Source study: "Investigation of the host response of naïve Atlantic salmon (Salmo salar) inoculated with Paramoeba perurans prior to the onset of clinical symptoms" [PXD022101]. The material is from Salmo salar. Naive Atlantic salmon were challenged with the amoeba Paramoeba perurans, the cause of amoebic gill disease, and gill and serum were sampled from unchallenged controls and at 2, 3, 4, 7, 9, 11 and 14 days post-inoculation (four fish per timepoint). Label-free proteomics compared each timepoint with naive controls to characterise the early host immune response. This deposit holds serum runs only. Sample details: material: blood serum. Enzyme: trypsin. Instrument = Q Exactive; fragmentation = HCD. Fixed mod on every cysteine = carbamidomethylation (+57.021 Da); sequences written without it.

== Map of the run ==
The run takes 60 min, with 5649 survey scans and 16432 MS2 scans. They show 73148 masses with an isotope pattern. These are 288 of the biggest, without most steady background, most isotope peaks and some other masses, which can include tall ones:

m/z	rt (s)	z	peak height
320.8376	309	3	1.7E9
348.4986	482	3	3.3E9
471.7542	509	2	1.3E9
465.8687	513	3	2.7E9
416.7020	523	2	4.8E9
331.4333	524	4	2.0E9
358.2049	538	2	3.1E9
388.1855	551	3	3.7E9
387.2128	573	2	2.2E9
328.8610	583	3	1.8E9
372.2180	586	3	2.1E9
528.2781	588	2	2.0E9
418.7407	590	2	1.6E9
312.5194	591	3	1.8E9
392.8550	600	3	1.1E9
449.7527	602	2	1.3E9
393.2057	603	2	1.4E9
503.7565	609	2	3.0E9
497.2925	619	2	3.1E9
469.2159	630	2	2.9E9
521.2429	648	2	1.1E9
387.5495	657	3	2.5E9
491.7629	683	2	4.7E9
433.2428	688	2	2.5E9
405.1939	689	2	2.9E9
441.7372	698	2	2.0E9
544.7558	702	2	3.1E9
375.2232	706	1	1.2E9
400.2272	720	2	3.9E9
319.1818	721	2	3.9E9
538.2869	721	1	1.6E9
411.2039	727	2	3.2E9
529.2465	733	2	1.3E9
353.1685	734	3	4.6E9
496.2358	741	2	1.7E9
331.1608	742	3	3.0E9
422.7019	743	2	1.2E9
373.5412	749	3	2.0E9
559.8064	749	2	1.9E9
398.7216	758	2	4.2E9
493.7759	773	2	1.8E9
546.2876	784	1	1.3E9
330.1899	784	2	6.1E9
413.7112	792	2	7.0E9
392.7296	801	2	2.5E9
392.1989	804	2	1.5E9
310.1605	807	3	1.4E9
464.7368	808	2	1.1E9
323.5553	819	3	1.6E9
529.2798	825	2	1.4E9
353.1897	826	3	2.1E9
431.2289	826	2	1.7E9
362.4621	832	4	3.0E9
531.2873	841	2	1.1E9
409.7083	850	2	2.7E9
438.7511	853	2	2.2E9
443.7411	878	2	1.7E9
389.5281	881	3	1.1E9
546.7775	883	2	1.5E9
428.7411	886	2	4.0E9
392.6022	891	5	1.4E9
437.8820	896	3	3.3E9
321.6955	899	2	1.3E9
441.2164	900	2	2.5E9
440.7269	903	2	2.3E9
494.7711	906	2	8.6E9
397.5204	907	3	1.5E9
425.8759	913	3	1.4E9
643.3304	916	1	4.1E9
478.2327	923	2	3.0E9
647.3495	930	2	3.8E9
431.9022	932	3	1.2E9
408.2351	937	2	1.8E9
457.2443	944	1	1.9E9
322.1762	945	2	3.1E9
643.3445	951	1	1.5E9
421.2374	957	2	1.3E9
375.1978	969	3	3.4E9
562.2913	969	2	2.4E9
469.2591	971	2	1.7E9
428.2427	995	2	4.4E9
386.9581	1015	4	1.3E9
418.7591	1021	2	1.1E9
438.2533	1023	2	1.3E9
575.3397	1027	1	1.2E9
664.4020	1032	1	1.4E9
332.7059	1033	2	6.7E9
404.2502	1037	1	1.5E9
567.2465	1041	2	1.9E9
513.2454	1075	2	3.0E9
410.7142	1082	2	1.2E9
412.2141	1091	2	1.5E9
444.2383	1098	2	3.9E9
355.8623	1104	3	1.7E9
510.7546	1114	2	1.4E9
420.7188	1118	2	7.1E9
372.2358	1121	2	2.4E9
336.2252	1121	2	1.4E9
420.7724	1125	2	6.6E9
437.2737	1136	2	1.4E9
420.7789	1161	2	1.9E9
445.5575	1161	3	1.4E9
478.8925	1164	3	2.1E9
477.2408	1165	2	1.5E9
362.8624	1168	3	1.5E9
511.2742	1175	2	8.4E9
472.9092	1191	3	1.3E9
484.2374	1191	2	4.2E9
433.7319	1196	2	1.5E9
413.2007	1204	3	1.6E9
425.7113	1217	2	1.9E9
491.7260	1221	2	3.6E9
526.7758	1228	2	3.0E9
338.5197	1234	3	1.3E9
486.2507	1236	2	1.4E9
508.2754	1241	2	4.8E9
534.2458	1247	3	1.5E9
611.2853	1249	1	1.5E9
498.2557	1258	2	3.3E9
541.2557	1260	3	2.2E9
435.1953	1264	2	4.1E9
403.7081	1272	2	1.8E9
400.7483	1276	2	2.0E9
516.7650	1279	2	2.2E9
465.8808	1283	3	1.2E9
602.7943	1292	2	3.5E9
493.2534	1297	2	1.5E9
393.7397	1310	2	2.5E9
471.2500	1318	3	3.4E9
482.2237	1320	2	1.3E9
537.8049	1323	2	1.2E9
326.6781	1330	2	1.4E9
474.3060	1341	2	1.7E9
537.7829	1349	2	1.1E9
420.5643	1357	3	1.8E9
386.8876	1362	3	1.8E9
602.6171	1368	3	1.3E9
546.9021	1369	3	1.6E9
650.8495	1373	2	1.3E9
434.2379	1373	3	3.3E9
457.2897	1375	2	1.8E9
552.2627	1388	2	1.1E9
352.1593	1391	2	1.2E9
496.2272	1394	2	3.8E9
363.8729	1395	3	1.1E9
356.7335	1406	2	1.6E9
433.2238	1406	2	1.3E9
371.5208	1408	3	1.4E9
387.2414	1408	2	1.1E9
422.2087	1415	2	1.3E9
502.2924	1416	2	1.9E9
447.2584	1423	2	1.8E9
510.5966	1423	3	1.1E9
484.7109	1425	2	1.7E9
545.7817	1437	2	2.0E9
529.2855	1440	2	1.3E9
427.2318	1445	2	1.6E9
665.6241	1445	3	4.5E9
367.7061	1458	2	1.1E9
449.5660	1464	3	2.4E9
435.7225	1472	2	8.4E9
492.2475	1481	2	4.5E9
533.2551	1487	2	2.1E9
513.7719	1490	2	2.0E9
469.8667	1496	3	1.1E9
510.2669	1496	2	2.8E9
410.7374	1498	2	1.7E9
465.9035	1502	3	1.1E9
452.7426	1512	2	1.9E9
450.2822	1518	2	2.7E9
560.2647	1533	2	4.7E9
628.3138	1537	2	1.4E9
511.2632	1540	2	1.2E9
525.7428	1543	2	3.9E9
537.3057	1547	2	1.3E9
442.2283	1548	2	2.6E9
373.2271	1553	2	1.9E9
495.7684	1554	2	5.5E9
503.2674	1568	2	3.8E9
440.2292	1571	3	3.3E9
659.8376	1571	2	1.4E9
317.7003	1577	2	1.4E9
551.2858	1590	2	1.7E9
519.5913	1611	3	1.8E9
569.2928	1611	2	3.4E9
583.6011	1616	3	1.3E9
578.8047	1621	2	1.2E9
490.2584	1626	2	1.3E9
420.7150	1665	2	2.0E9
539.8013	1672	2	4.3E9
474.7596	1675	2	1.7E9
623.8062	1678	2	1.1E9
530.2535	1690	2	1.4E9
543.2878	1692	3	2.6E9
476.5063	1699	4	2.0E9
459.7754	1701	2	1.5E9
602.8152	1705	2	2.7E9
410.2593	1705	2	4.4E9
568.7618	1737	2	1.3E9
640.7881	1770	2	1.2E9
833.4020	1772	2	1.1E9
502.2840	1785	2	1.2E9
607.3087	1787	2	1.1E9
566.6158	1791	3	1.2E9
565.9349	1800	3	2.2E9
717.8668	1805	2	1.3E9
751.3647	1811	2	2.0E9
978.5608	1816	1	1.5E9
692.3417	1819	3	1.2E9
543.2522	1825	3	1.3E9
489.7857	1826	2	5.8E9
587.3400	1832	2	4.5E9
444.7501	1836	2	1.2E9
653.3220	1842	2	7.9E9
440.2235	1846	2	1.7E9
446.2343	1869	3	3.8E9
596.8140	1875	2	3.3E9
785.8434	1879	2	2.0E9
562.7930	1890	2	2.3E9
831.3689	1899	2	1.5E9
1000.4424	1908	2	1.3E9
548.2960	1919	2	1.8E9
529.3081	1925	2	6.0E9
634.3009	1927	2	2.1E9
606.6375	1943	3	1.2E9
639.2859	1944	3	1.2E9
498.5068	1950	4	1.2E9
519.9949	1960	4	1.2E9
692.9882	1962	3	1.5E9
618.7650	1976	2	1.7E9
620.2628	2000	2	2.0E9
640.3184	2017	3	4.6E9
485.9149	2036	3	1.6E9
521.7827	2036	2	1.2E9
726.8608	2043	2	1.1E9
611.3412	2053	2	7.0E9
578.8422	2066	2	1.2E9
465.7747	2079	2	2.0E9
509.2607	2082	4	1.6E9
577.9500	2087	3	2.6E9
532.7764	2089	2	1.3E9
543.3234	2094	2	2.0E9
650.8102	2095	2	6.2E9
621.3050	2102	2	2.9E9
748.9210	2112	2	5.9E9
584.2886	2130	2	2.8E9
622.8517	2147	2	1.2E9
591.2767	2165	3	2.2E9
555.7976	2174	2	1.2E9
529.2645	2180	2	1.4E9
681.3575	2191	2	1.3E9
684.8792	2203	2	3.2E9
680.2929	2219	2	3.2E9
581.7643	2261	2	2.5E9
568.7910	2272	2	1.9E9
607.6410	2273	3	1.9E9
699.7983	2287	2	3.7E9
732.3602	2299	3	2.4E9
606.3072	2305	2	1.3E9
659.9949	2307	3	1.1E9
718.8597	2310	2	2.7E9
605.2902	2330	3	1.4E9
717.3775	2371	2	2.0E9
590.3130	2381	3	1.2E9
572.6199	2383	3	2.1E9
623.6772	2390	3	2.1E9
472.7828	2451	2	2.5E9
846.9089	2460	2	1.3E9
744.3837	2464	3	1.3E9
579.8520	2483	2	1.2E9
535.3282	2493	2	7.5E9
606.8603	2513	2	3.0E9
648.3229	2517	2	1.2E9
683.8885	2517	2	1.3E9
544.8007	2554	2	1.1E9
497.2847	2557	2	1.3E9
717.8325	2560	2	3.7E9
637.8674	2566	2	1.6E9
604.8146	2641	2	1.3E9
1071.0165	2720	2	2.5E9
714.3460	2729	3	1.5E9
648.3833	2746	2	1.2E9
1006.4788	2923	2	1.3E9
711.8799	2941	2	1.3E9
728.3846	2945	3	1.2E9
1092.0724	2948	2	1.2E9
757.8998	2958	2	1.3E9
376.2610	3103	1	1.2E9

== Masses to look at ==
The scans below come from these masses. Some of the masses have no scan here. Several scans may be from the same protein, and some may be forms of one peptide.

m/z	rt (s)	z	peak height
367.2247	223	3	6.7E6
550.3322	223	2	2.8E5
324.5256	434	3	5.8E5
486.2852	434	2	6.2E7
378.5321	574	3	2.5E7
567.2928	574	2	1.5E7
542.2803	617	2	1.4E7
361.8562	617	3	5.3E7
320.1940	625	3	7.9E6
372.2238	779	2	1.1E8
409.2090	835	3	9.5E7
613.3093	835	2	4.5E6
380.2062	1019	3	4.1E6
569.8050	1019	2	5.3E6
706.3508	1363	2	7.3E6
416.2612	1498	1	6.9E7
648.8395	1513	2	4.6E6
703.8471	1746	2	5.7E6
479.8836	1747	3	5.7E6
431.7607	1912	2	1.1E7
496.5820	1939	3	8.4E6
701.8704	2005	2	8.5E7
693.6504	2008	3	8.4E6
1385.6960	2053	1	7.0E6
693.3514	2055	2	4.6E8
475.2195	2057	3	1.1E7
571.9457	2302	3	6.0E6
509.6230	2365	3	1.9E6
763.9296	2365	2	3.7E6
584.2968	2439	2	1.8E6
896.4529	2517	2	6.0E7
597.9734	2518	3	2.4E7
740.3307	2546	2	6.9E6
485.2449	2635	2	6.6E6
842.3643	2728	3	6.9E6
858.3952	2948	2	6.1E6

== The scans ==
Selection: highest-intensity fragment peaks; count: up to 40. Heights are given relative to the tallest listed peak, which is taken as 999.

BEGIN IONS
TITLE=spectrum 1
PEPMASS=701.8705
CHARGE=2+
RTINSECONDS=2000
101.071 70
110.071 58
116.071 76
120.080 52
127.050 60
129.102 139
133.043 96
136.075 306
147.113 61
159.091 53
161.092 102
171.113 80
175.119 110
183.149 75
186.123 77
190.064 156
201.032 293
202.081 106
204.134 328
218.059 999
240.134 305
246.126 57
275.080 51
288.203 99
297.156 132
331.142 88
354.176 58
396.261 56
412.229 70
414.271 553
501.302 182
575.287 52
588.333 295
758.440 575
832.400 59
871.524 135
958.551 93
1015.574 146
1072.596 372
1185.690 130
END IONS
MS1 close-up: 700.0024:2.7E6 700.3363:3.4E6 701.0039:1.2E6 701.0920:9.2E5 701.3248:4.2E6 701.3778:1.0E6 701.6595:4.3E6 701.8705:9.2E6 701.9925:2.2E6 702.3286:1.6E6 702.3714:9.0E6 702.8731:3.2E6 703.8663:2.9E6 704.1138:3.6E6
Candidates:
1. GCLGGSIGISSPIGK (near certain)
Marked peaks: y1-18 129.102; imm C(cam) 133.043; y1 147.113; LG internal 171.113; y2-18 186.123; a2 190.064; GGS internal 202.081; y2 204.134; b2 218.059; b3 331.142; y4-18 396.261; y4 414.271; y5 501.302; y6 588.333; y8 758.440; y9 871.524; y10 958.551; y11 1015.574; y12 1072.596; y13 1185.690

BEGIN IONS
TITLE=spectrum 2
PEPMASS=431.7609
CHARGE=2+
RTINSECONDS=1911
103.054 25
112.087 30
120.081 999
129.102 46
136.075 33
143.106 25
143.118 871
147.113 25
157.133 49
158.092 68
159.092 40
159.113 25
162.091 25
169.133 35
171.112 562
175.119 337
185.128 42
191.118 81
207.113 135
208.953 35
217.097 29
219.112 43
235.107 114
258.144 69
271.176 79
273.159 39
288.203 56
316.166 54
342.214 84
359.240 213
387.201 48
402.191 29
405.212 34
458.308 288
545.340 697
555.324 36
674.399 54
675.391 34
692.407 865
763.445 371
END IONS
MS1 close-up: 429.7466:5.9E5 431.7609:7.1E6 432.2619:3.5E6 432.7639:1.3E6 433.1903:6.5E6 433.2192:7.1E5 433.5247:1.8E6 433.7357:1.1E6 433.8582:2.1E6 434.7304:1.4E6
Candidates:
1. VAFSVALR (near certain)
Marked peaks: imm R-17 112.087; imm F 120.081; a2 143.118; AL-28 internal 157.133; y1-17 158.092; b2 171.112; y1 175.119; AL internal 185.128; AF-28 internal 191.118; FS-28 internal 207.113; FS-18 internal 217.097; AF internal 219.112; FS internal 235.107; SVA internal 258.144; y2-17 271.176; y2 288.203; y3-17 342.214; y3 359.240; b4-18 387.201; b4 405.212; y4 458.308; y5 545.340; y6-18 674.399; y6 692.407; y7 763.445

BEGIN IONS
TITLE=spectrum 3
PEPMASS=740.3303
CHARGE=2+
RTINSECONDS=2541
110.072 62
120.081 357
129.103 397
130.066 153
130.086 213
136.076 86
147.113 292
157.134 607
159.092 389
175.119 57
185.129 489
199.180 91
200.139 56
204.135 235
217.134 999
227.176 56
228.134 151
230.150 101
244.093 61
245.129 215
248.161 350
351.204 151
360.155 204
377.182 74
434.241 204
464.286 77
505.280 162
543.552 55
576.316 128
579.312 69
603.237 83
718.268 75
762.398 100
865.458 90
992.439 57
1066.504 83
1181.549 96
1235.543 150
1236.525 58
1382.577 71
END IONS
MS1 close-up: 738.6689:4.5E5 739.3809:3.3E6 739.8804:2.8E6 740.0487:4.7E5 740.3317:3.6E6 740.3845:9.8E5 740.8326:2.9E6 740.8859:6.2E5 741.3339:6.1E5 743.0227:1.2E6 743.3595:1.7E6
Candidates:
1. PFDQDDWAAWTK (near certain)
Marked peaks: imm F 120.081; y1-18 129.103; y1-17 130.086; y1 147.113; imm W 159.092; a2 217.134; y2-18 230.150; DQ internal 244.093; b2 245.129; y2 248.161; b3 360.155; y3 434.241; y4 505.280; y5 576.316; b5 603.237; b6 718.268; y6 762.398; y8 992.439; y10 1235.543; y11 1382.577

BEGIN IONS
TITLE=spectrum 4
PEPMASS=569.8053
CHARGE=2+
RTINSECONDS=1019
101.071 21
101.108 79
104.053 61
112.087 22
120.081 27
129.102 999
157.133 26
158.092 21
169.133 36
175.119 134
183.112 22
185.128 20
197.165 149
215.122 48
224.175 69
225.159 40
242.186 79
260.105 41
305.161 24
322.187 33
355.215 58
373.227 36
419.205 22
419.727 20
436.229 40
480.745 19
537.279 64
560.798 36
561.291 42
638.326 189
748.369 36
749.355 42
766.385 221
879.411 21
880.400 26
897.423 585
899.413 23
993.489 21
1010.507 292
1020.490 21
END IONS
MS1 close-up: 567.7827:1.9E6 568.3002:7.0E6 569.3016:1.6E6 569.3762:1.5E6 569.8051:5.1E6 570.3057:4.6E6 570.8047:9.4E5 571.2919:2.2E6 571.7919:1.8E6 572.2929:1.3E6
Candidates:
1. KLMQTTNFR (near certain)
Marked peaks: imm Q 101.071; a1 101.108; imm M 104.053; imm R-17 112.087; imm F 120.081; y1-17 158.092; y1 175.119; b2-18 224.175; b2-17 225.159; b2 242.186; MQ internal 260.105; y2-17 305.161; y2 322.187; b3-18 355.215; b3 373.227; y3-17 419.205; y3 436.229; y4 537.279; precursor-18^2+ 560.798; precursor-17^2+ 561.291; y5 638.326; y6-18 748.369; y6-17 749.355; y6 766.385; y7-18 879.411; y7-17 880.400; y7 897.423; y8-17 993.489; y8 1010.507

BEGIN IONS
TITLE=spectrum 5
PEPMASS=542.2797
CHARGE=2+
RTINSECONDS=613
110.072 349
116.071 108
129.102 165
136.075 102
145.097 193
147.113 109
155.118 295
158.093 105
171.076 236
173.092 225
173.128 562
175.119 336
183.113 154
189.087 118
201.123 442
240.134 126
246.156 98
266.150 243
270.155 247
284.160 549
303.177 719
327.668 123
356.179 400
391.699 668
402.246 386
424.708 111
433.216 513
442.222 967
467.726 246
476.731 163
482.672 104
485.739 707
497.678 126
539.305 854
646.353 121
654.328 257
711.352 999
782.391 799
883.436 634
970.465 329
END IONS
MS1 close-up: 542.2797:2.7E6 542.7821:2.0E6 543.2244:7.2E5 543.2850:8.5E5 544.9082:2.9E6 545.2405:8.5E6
Candidates:
1. LSTAGDHVGAR (near certain)
Marked peaks: imm H 110.072; TA-28 internal 145.097; y1-17 158.093; ST-18 internal 171.076; TA internal 173.092; a2 173.128; y1 175.119; b2-18 183.113; ST internal 189.087; b2 201.123; y2 246.156; y5^2+ 270.155; b3-18 284.160; y3 303.177; y6^2+ 327.668; y7^2+ 356.179; y8^2+ 391.699; y4 402.246; y9-18^2+ 433.216; y9^2+ 442.222; y10-18^2+ 476.731; y10^2+ 485.739; y5 539.305; y6 654.328; y7 711.352; y8 782.391; y9 883.436; y10 970.465

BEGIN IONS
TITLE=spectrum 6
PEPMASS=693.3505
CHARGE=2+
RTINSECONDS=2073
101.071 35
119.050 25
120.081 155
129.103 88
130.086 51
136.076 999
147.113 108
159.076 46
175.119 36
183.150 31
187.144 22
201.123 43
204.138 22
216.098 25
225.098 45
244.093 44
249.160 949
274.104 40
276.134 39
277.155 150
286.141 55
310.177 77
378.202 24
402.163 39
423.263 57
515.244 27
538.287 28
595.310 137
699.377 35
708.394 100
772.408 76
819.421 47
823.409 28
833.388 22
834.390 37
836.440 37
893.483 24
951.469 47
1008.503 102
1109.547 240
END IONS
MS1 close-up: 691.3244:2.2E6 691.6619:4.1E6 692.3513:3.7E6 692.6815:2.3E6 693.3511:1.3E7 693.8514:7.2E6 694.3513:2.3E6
Candidates:
1. YITGDQLGDLYK (near certain)
Marked peaks: imm Q 101.071; y1-18 129.103; y1-17 130.086; imm Y 136.076; y1 147.113; TG internal 159.076; DQ-28 internal 216.098; DQ internal 244.093; a2 249.160; TGD internal 274.104; b2 277.155; LGD internal 286.141; y2 310.177; b3 378.202; TGDQ internal 402.163; y3 423.263; y4 538.287; y5 595.310; y6 708.394; y7-17 819.421; y9 1008.503; y10 1109.547

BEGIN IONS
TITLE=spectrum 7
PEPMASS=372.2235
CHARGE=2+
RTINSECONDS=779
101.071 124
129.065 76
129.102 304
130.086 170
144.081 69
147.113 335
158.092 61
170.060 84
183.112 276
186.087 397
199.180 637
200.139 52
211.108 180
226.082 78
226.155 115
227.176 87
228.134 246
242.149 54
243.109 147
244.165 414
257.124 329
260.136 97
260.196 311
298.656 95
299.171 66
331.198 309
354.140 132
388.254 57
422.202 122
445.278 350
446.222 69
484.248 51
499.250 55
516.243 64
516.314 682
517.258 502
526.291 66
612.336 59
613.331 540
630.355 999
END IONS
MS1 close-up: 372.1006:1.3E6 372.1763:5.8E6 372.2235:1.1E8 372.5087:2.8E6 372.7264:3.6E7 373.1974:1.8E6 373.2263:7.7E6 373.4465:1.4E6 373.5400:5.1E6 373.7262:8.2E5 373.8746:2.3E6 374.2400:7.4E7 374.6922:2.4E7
Candidates:
1. INAGQLK (near certain)
Marked peaks: imm Q 101.071; AG internal 129.065; y1-18 129.102; y1-17 130.086; y1 147.113; NA-28 internal 158.092; NA internal 186.087; a2 200.139; b2-17 211.108; b2 228.134; QL internal 242.149; NAG internal 243.109; AGQ internal 257.124; y2 260.196; b3 299.171; y3 388.254; y4 445.278; b5 484.248; y5 516.314; y6-17 613.331; y6 630.355

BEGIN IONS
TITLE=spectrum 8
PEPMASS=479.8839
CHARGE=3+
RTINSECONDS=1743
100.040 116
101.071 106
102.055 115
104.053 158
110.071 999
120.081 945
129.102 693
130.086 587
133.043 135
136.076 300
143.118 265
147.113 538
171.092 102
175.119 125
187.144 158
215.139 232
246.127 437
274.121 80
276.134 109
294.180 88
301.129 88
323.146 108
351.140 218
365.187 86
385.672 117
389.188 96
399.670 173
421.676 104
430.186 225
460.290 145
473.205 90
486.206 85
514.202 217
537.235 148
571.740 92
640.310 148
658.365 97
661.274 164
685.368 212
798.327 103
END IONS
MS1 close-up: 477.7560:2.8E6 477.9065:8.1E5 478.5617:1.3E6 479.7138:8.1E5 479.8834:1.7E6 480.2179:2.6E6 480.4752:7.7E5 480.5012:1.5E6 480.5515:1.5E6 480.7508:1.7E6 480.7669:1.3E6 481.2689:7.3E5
Candidates: not identified

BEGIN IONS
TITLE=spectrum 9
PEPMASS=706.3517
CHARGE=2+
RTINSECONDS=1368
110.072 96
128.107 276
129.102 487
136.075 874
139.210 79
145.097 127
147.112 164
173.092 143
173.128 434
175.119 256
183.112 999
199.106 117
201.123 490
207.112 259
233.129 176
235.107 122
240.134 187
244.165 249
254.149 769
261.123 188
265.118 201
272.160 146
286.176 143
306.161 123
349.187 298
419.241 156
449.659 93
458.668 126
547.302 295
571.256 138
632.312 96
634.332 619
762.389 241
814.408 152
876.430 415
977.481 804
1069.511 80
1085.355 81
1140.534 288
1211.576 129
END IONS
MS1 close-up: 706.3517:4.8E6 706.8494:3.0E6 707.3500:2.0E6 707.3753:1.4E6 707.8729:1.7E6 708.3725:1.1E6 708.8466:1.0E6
Candidates:
1. VTAYTNQSGALMR (near certain)
Marked peaks: imm Y 136.075; TA-28 internal 145.097; TA internal 173.092; a2 173.128; y1 175.119; b2-18 183.112; b2 201.123; AY-28 internal 207.112; AY internal 235.107; a3 244.165; b3-18 254.149; YT internal 265.118; b3 272.160; y2 306.161; y3 419.241; y5 547.302; y6 634.332; y7 762.389; y8 876.430; y9 977.481; y10 1140.534; y11 1211.576

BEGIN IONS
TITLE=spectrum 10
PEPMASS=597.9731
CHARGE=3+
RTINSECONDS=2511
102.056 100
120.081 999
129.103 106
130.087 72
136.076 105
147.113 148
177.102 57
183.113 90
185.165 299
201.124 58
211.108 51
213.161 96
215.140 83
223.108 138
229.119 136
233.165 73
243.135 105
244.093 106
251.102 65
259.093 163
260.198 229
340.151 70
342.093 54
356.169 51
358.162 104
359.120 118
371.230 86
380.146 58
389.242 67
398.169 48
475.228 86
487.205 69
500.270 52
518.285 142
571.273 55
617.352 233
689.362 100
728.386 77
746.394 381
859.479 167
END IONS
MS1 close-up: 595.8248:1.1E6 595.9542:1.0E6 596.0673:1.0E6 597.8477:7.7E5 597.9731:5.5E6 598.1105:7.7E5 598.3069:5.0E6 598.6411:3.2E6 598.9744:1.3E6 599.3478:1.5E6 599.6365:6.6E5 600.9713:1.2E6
Candidates:
1. VIDQDASGFIEVEELK (near certain)
Marked peaks: imm E 102.056; imm F 120.081; y1-18 129.103; y1-17 130.087; y1 147.113; a2 185.165; ID-28 internal 201.124; b2 213.161; IE-28 internal 215.140; ID internal 229.119; IE internal 243.135; DQ internal 244.093; EE internal 259.093; y2 260.198; EVE-18 internal 340.151; EVE internal 358.162; DQD internal 359.120; y3-18 371.230; y3 389.242; EVEE internal 487.205; y4-18 500.270; y4 518.285; b5 571.273; y5 617.352; y6-18 728.386; y6 746.394; y7 859.479

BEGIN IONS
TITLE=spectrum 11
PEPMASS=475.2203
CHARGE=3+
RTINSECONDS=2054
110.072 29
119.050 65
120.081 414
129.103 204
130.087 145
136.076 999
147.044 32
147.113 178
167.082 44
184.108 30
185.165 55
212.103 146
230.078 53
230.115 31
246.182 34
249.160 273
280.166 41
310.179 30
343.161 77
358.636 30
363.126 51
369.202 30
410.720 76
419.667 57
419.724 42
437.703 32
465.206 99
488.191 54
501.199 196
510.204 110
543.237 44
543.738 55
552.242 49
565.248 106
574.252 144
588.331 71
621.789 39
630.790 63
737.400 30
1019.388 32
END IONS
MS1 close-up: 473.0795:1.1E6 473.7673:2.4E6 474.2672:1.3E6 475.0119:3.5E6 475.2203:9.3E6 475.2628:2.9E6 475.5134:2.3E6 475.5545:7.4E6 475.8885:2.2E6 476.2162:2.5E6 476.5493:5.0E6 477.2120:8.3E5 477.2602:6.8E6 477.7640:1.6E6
Candidates:
1. YITGDQLGDLYK plus a potassium ion in place of a proton (+37.956 Da), site not determined (toss-up)
Marked peaks: y1-18 129.103; y1-17 130.087; imm Y 136.076; y1 147.113; a2 249.160; y2 310.179; y7^2+ 437.703; y10-18^2+ 565.248; y10^2+ 574.252; y11-18^2+ 621.789; y11^2+ 630.790

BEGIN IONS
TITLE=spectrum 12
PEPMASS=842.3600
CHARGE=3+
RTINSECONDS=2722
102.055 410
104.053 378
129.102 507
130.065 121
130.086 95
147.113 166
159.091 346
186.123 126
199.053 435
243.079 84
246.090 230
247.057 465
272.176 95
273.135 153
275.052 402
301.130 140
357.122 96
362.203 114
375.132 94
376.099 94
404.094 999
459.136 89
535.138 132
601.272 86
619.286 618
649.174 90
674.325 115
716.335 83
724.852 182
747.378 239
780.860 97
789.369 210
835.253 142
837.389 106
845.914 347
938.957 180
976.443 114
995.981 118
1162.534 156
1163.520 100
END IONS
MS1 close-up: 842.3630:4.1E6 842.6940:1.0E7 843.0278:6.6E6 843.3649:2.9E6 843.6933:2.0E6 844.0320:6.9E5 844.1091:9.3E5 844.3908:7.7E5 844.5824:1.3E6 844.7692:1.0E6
Candidates: no peptide assigned

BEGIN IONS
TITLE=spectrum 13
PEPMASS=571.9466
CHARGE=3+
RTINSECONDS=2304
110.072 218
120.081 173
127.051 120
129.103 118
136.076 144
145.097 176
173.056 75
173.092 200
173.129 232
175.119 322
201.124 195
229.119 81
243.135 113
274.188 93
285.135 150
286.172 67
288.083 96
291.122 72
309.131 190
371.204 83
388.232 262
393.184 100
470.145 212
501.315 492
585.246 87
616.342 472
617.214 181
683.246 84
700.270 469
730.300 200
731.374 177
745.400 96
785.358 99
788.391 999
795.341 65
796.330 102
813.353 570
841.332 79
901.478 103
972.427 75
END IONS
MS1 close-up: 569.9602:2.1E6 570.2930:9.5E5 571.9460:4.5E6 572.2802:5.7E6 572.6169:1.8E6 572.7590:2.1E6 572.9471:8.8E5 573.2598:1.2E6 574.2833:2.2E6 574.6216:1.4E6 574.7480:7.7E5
Candidates:
1. NGHFEDLLGDDINVR (near certain)
Marked peaks: imm H 110.072; imm F 120.081; GD internal 173.056; y1 175.119; DL-28 internal 201.124; DL internal 229.119; y2 274.188; HF internal 285.135; GDD internal 288.083; b3-18 291.122; b3 309.131; y3-17 371.204; y3 388.232; y4 501.315; b5 585.246; y5 616.342; b6-17 683.246; b6 700.270; y6 731.374; a7 785.358; y7 788.391; b7-18 795.341; b7-17 796.330; b7 813.353; y8 901.478

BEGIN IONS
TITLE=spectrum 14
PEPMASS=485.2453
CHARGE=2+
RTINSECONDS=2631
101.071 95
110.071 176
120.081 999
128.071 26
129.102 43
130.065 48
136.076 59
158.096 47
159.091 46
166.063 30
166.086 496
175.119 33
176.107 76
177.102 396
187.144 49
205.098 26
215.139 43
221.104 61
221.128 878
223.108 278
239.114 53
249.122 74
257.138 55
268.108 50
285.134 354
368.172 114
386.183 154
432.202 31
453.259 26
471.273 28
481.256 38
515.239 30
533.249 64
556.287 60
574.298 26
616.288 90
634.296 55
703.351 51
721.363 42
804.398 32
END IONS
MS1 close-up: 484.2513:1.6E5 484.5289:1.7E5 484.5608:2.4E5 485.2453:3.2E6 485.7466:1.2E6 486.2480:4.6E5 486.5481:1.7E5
Candidates:
1. TFFHTIGF (near certain)
Marked peaks: imm H 110.071; imm F 120.081; y1 166.086; TI-28 internal 187.144; y2-18 205.098; TI internal 215.139; HT-18 internal 221.104; a2 221.128; y2 223.108; HT internal 239.114; b2 249.122; FH-28 internal 257.138; FH internal 285.134; FHT-18 internal 368.172; FHT internal 386.183; FFH internal 432.202; b4-18 515.239; b4 533.249; y5-18 556.287; y5 574.298; b5-18 616.288; b5 634.296; y6-18 703.351; y6 721.363; b7 804.398

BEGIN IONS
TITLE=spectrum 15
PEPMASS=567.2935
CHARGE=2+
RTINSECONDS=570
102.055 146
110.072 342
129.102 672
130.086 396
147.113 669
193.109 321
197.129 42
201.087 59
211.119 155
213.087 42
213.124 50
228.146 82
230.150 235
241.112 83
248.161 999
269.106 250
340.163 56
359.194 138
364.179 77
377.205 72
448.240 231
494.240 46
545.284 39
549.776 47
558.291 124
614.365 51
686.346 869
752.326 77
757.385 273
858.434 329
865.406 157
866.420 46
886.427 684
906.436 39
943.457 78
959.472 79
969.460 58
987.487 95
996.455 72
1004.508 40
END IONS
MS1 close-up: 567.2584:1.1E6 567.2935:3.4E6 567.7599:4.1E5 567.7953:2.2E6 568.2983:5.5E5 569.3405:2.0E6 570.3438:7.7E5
Candidates:
1. ARELTDAETK (near certain)
Marked peaks: imm E 102.055; y1-18 129.102; y1-17 130.086; y1 147.113; AE internal 201.087; b2-17 211.119; b2 228.146; y2-18 230.150; y2 248.161; b3-17 340.163; y3-18 359.194; y3 377.205; y4 448.240; b9^2+ 494.240; precursor-18^2+ 558.291; b6 686.346; b7 757.385; a8 858.434; b8 886.427; y8 906.436; b9-18 969.460

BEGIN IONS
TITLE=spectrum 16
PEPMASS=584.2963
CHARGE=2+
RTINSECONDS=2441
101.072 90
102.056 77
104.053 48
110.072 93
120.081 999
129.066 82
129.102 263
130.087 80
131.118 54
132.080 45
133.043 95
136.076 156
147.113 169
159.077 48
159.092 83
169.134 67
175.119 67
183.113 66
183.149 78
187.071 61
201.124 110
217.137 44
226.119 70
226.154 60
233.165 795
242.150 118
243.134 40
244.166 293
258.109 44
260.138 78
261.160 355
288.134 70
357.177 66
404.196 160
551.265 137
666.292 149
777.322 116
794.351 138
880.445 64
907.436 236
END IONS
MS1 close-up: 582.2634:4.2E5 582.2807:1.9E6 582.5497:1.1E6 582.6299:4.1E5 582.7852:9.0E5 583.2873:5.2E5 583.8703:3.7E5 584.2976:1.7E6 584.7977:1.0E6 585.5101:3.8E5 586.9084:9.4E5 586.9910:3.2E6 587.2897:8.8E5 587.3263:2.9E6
Candidates:
1. LFLQN[+0.9840]FCPK (near certain)
Marked peaks: imm Q 101.072; imm F 120.081; y1-18 129.102; y1-17 130.087; imm C(cam) 133.043; y1 147.113; y2-18 226.154; a2 233.165; LQ internal 242.150; y2 244.166; b2 261.160; LQN[+0.9840] internal 357.177; y3 404.196; y4 551.265; y5 666.292; y6-17 777.322; y6 794.351; y7 907.436

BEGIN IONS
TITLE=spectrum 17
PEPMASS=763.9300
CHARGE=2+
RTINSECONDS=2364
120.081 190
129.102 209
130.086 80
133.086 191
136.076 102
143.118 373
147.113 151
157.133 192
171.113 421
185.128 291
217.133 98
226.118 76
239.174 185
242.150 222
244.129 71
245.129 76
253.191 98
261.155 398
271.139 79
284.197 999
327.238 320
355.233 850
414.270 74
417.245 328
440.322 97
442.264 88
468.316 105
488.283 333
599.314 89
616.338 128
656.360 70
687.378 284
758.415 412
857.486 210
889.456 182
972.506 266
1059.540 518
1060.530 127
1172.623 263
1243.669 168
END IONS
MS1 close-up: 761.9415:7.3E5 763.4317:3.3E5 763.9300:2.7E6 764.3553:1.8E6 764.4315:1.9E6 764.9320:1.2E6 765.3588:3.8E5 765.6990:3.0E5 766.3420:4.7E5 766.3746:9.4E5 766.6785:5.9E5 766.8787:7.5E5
Candidates:
1. GIIALSDVAAQAGVNK (near certain)
Marked peaks: y1-18 129.102; y1-17 130.086; a2 143.118; y1 147.113; IA-28 internal 157.133; b2 171.113; IA internal 185.128; VAA internal 242.150; y2-17 244.129; y2 261.155; AAQ internal 271.139; b3 284.197; a4 327.238; b4 355.233; y4 417.245; a5 440.322; b5 468.316; y5 488.283; y6-17 599.314; y6 616.338; y7 687.378; y8 758.415; y9 857.486; y10 972.506; y11 1059.540; y12 1172.623; y13 1243.669

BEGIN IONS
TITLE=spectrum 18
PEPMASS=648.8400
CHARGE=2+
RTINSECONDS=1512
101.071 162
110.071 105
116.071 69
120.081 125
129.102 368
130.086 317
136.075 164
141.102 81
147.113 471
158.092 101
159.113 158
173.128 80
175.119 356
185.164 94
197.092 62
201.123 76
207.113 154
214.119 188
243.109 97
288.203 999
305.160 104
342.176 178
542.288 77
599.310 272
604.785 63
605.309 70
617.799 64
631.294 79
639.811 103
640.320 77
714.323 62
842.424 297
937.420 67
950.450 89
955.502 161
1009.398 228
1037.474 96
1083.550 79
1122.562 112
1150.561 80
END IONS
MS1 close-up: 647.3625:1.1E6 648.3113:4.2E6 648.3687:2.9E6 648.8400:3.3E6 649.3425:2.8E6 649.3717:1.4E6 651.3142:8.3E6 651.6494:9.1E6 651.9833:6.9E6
Candidates:
1. VNQIGSVTESIK and a sodium ion in place of a proton (+21.982 Da), position not fixed by the fragments (very likely)
Marked peaks: imm Q 101.071; y1-18 129.102; y1-17 130.086; y1 147.113; b2-17 197.092; b2 214.119; b3 342.176; y10^2+ 542.288; b6 599.310; precursor-17^2+ 640.320; y8 842.424; b9 950.450; y9 955.502; b10 1037.474; y10 1083.550; b11 1150.561

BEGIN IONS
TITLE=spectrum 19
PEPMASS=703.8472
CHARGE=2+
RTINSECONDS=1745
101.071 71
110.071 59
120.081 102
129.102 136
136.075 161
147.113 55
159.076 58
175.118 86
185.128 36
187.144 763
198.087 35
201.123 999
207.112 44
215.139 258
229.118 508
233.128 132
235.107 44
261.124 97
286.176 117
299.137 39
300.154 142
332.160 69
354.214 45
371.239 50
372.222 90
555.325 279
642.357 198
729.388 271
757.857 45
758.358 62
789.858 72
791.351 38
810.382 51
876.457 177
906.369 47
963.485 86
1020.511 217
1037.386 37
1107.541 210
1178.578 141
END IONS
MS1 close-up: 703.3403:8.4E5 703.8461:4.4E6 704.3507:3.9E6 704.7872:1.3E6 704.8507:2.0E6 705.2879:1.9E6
Candidates:
1. DIASGSFSSPSPVR (near certain)
Marked peaks: imm F 120.081; AS internal 159.076; y1 175.118; IA internal 185.128; a2 201.123; SF-28 internal 207.112; b2 229.118; SF internal 235.107; b3 300.154; y3-17 354.214; y3 371.239; y5 555.325; y6 642.357; y7 729.388; y8 876.457; y9 963.485; y10 1020.511; y11 1107.541; y12 1178.578

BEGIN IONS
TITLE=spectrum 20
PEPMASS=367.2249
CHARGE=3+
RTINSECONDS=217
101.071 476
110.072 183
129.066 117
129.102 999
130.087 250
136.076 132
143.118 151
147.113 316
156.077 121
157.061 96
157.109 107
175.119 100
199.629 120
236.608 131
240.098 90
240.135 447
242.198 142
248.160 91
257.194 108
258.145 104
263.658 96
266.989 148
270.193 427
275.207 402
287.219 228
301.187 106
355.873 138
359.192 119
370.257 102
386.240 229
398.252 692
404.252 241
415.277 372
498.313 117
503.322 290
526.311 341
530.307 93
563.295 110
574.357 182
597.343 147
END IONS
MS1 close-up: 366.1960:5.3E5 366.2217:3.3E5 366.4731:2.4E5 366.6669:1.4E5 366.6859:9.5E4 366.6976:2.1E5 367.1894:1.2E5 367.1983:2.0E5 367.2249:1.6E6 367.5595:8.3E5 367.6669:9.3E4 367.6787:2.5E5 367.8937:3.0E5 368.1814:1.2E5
Candidates:
1. RIQQAVEKK (near certain)
Marked peaks: imm Q 101.071; y1-18 129.102; y1-17 130.087; y1 147.113; b3^2+ 199.629; EK-18 internal 240.135; a2 242.198; EK internal 258.145; b4^2+ 263.658; b2 270.193; y2 275.207; a3 370.257; y3-18 386.240; b3 398.252; y3 404.252; a4 498.313; y4 503.322; b4 526.311; y5 574.357; b5 597.343

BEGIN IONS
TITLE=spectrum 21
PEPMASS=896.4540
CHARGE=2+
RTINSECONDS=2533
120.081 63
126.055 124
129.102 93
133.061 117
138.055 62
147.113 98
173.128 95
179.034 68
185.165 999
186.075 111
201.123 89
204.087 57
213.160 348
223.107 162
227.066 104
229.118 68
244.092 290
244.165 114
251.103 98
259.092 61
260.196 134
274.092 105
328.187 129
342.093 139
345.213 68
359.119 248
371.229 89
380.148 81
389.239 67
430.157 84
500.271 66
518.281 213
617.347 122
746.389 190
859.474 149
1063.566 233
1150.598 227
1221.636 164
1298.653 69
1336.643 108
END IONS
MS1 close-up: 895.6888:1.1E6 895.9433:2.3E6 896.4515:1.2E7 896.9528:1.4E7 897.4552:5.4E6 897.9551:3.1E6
Same neutral mass as scan 10, in a different charge state and at about the same time. The peaks in common include scan 10's b2, y1, y2, y3, y4, y5, y6 and y7.
Candidates:
1. VIDQDASGFIEVEELK (near certain)
Marked peaks: imm F 120.081; y1-18 129.102; y1 147.113; a2 185.165; ID-28 internal 201.123; b2 213.160; ID internal 229.118; DQ internal 244.092; EE internal 259.092; y2 260.196; b3 328.187; DQD internal 359.119; y3-18 371.229; y3 389.239; DQDA internal 430.157; y4-18 500.271; y4 518.281; y5 617.347; y6 746.389; y7 859.474; y9 1063.566; y10 1150.598; y11 1221.636

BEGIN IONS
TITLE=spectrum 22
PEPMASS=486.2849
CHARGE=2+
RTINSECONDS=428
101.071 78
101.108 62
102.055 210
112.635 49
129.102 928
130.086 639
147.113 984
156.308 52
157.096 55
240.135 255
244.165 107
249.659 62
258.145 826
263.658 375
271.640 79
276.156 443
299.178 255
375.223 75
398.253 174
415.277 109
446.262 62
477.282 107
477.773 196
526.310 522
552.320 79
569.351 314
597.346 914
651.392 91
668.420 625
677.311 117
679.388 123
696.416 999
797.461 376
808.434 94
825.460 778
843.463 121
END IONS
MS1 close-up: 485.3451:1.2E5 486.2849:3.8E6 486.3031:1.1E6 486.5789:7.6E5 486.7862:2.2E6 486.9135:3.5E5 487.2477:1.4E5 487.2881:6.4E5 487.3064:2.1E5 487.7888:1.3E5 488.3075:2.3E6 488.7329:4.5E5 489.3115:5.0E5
Compared with scan 20, this peptide measures about 128.10 Da lighter. Recurring here: scan 20's b3, b4, b4^2+, b5 and y1. Shifted by that mass: scan 20's y3 to 276.156 (y2 here), y4 to 375.223 (y3 here), y5 to 446.262 (y4 here).
Candidates:
1. RIQQAVEK (near certain)
Marked peaks: imm Q 101.071; imm K 101.108; imm E 102.055; y1-18 129.102; y1-17 130.086; y1 147.113; y2-18 258.145; b4^2+ 263.658; y2 276.156; b5^2+ 299.178; y3 375.223; b3 398.253; y4 446.262; precursor-18^2+ 477.282; precursor-17^2+ 477.773; b4 526.310; a5 569.351; b5 597.346; a6 668.420; b6-17 679.388; b6 696.416; y7-18 797.461; b7-17 808.434; b7 825.460

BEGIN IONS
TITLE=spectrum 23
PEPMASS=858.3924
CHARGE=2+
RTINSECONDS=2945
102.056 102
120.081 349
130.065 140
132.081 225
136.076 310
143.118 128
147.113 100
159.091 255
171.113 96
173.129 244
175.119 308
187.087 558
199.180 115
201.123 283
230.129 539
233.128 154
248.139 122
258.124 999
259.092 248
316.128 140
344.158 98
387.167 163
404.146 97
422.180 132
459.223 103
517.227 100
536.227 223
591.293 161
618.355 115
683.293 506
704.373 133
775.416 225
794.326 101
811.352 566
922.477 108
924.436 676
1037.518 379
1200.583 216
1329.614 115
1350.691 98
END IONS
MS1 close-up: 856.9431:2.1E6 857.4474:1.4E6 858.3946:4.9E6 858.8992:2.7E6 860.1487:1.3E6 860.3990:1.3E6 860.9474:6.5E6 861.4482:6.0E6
Candidates:
1. AWEEYLLQFNSCR (near certain)
Marked peaks: imm E 102.056; imm F 120.081; imm Y 136.076; imm W 159.091; y1 175.119; a2 230.129; b2 258.124; EE internal 259.092; WE internal 316.128; b3 387.167; y3 422.180; y4 536.227; y5 683.293; y6-17 794.326; y6 811.352; y7 924.436; y8 1037.518; y9 1200.583; y10 1329.614

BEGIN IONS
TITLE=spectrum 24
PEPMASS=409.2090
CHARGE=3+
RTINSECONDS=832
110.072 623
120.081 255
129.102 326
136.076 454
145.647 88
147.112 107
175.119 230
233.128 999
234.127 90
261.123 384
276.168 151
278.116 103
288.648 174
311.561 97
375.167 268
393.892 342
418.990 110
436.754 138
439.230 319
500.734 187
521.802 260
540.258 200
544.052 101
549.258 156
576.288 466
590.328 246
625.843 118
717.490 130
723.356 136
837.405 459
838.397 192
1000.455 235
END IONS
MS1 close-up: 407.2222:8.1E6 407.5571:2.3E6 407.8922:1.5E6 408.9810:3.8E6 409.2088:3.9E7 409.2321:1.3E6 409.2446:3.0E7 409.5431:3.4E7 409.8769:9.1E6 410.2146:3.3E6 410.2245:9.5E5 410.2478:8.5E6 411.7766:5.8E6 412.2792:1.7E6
Candidates:
1. KPYNFHTYR (near certain)
Marked peaks: imm H 110.072; imm F 120.081; imm Y 136.076; y1 175.119; PY-28 internal 233.128; PY internal 261.123; y4^2+ 288.648; PYN internal 375.167; y3 439.230; y7^2+ 500.734; y8-18^2+ 540.258; y8^2+ 549.258; y4 576.288; y5 723.356; y6 837.405; y7 1000.455

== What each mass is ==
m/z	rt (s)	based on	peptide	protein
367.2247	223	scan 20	RIQQAVEKK	ENO3
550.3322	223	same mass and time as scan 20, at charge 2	RIQQAVEKK	ENO3
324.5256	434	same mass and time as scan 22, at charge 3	RIQQAVEK	ENO3
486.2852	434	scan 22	RIQQAVEK	ENO3
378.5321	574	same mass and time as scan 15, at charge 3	ARELTDAETK	Parvalbumin beta 1 (Q91482)
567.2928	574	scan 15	ARELTDAETK	Parvalbumin beta 1 (Q91482)
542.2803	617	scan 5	LSTAGDHVGAR	c8a
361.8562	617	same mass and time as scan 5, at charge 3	LSTAGDHVGAR	c8a
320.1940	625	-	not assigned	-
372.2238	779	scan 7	INAGQLK	c8a
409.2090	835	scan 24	KPYNFHTYR	c8a
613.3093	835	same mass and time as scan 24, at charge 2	KPYNFHTYR	c8a
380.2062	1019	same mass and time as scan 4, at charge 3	KLMQTTNFR	Glycerol-3-phosphate dehydrogenase [NAD(+)] (Q98SJ9)
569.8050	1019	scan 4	KLMQTTNFR	Glycerol-3-phosphate dehydrogenase [NAD(+)] (Q98SJ9)
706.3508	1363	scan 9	VTAYTNQSGALMR	Cartilage acidic protein 1 isoform X1 (A0A1S3QEX0)
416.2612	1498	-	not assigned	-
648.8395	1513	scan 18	VNQIGSVTESIK plus a sodium ion in place of a proton (+21.982 Da), site not determined	ENO3
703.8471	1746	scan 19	DIASGSFSSPSPVR	Cartilage acidic protein 1 isoform X1 (A0A1S3QEX0)
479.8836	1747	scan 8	not assigned	-
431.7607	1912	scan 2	VAFSVALR	Complement C1q-like protein 2 (A0A1S3KZ01)
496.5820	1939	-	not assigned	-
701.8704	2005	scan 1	GCLGGSIGISSPIGK	c8a
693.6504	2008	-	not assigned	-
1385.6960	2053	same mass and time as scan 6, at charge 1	YITGDQLGDLYK	ENO3
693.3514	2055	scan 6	YITGDQLGDLYK	ENO3
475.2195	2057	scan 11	YITGDQLGDLYK and a potassium ion in place of a proton (+37.956 Da), position not fixed by the fragments (only a guess)	ENO3, if the peptide is right
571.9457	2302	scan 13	NGHFEDLLGDDINVR	Cartilage acidic protein 1 isoform X1 (A0A1S3QEX0)
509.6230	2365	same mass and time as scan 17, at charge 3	GIIALSDVAAQAGVNK	Cartilage acidic protein 1 isoform X1 (A0A1S3QEX0)
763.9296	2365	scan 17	GIIALSDVAAQAGVNK	Cartilage acidic protein 1 isoform X1 (A0A1S3QEX0)
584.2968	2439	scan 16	LFLQN[+0.9840]FCPK	Parvalbumin beta 1 (Q91482)
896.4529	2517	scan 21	VIDQDASGFIEVEELK	Parvalbumin beta 1 (Q91482)
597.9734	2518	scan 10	VIDQDASGFIEVEELK	Parvalbumin beta 1 (Q91482)
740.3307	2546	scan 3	PFDQDDWAAWTK	ENO3
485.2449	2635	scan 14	TFFHTIGF	Parvalbumin beta 1 (Q91482)
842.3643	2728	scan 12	not assigned	-
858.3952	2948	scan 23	AWEEYLLQFNSCR	c8a

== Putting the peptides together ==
- Scans 1, 5, 7, 23 and 24: 5 peptides of Complement component C8 alpha chain (c8a, A0A1S3LZ65). These scans cover residues 240-248, 394-415, 501-511 and 518-530 of its 615 residues.
- Scans 3, 6, 18, 20 and 22: 5 peptides of Beta-enolase (ENO3, B5DGQ7). These scans cover residues 270-281, 295-306, 327-335 and 344-355 of its 434 residues. Scan 11 may belong here too.
- Scans 9, 13, 17 and 19: 4 peptides of Cartilage acidic protein 1 isoform X1 (LOC106591788, A0A1S3QEX0). These scans cover residues 166-180, 233-248, 342-355 and 472-484 of its 568 residues.
- Scans 10, 14, 15, 16 and 21: 4 peptides of Parvalbumin beta 1 (Q91482). These scans cover residues 29-36 and 50-84 of its 109 residues.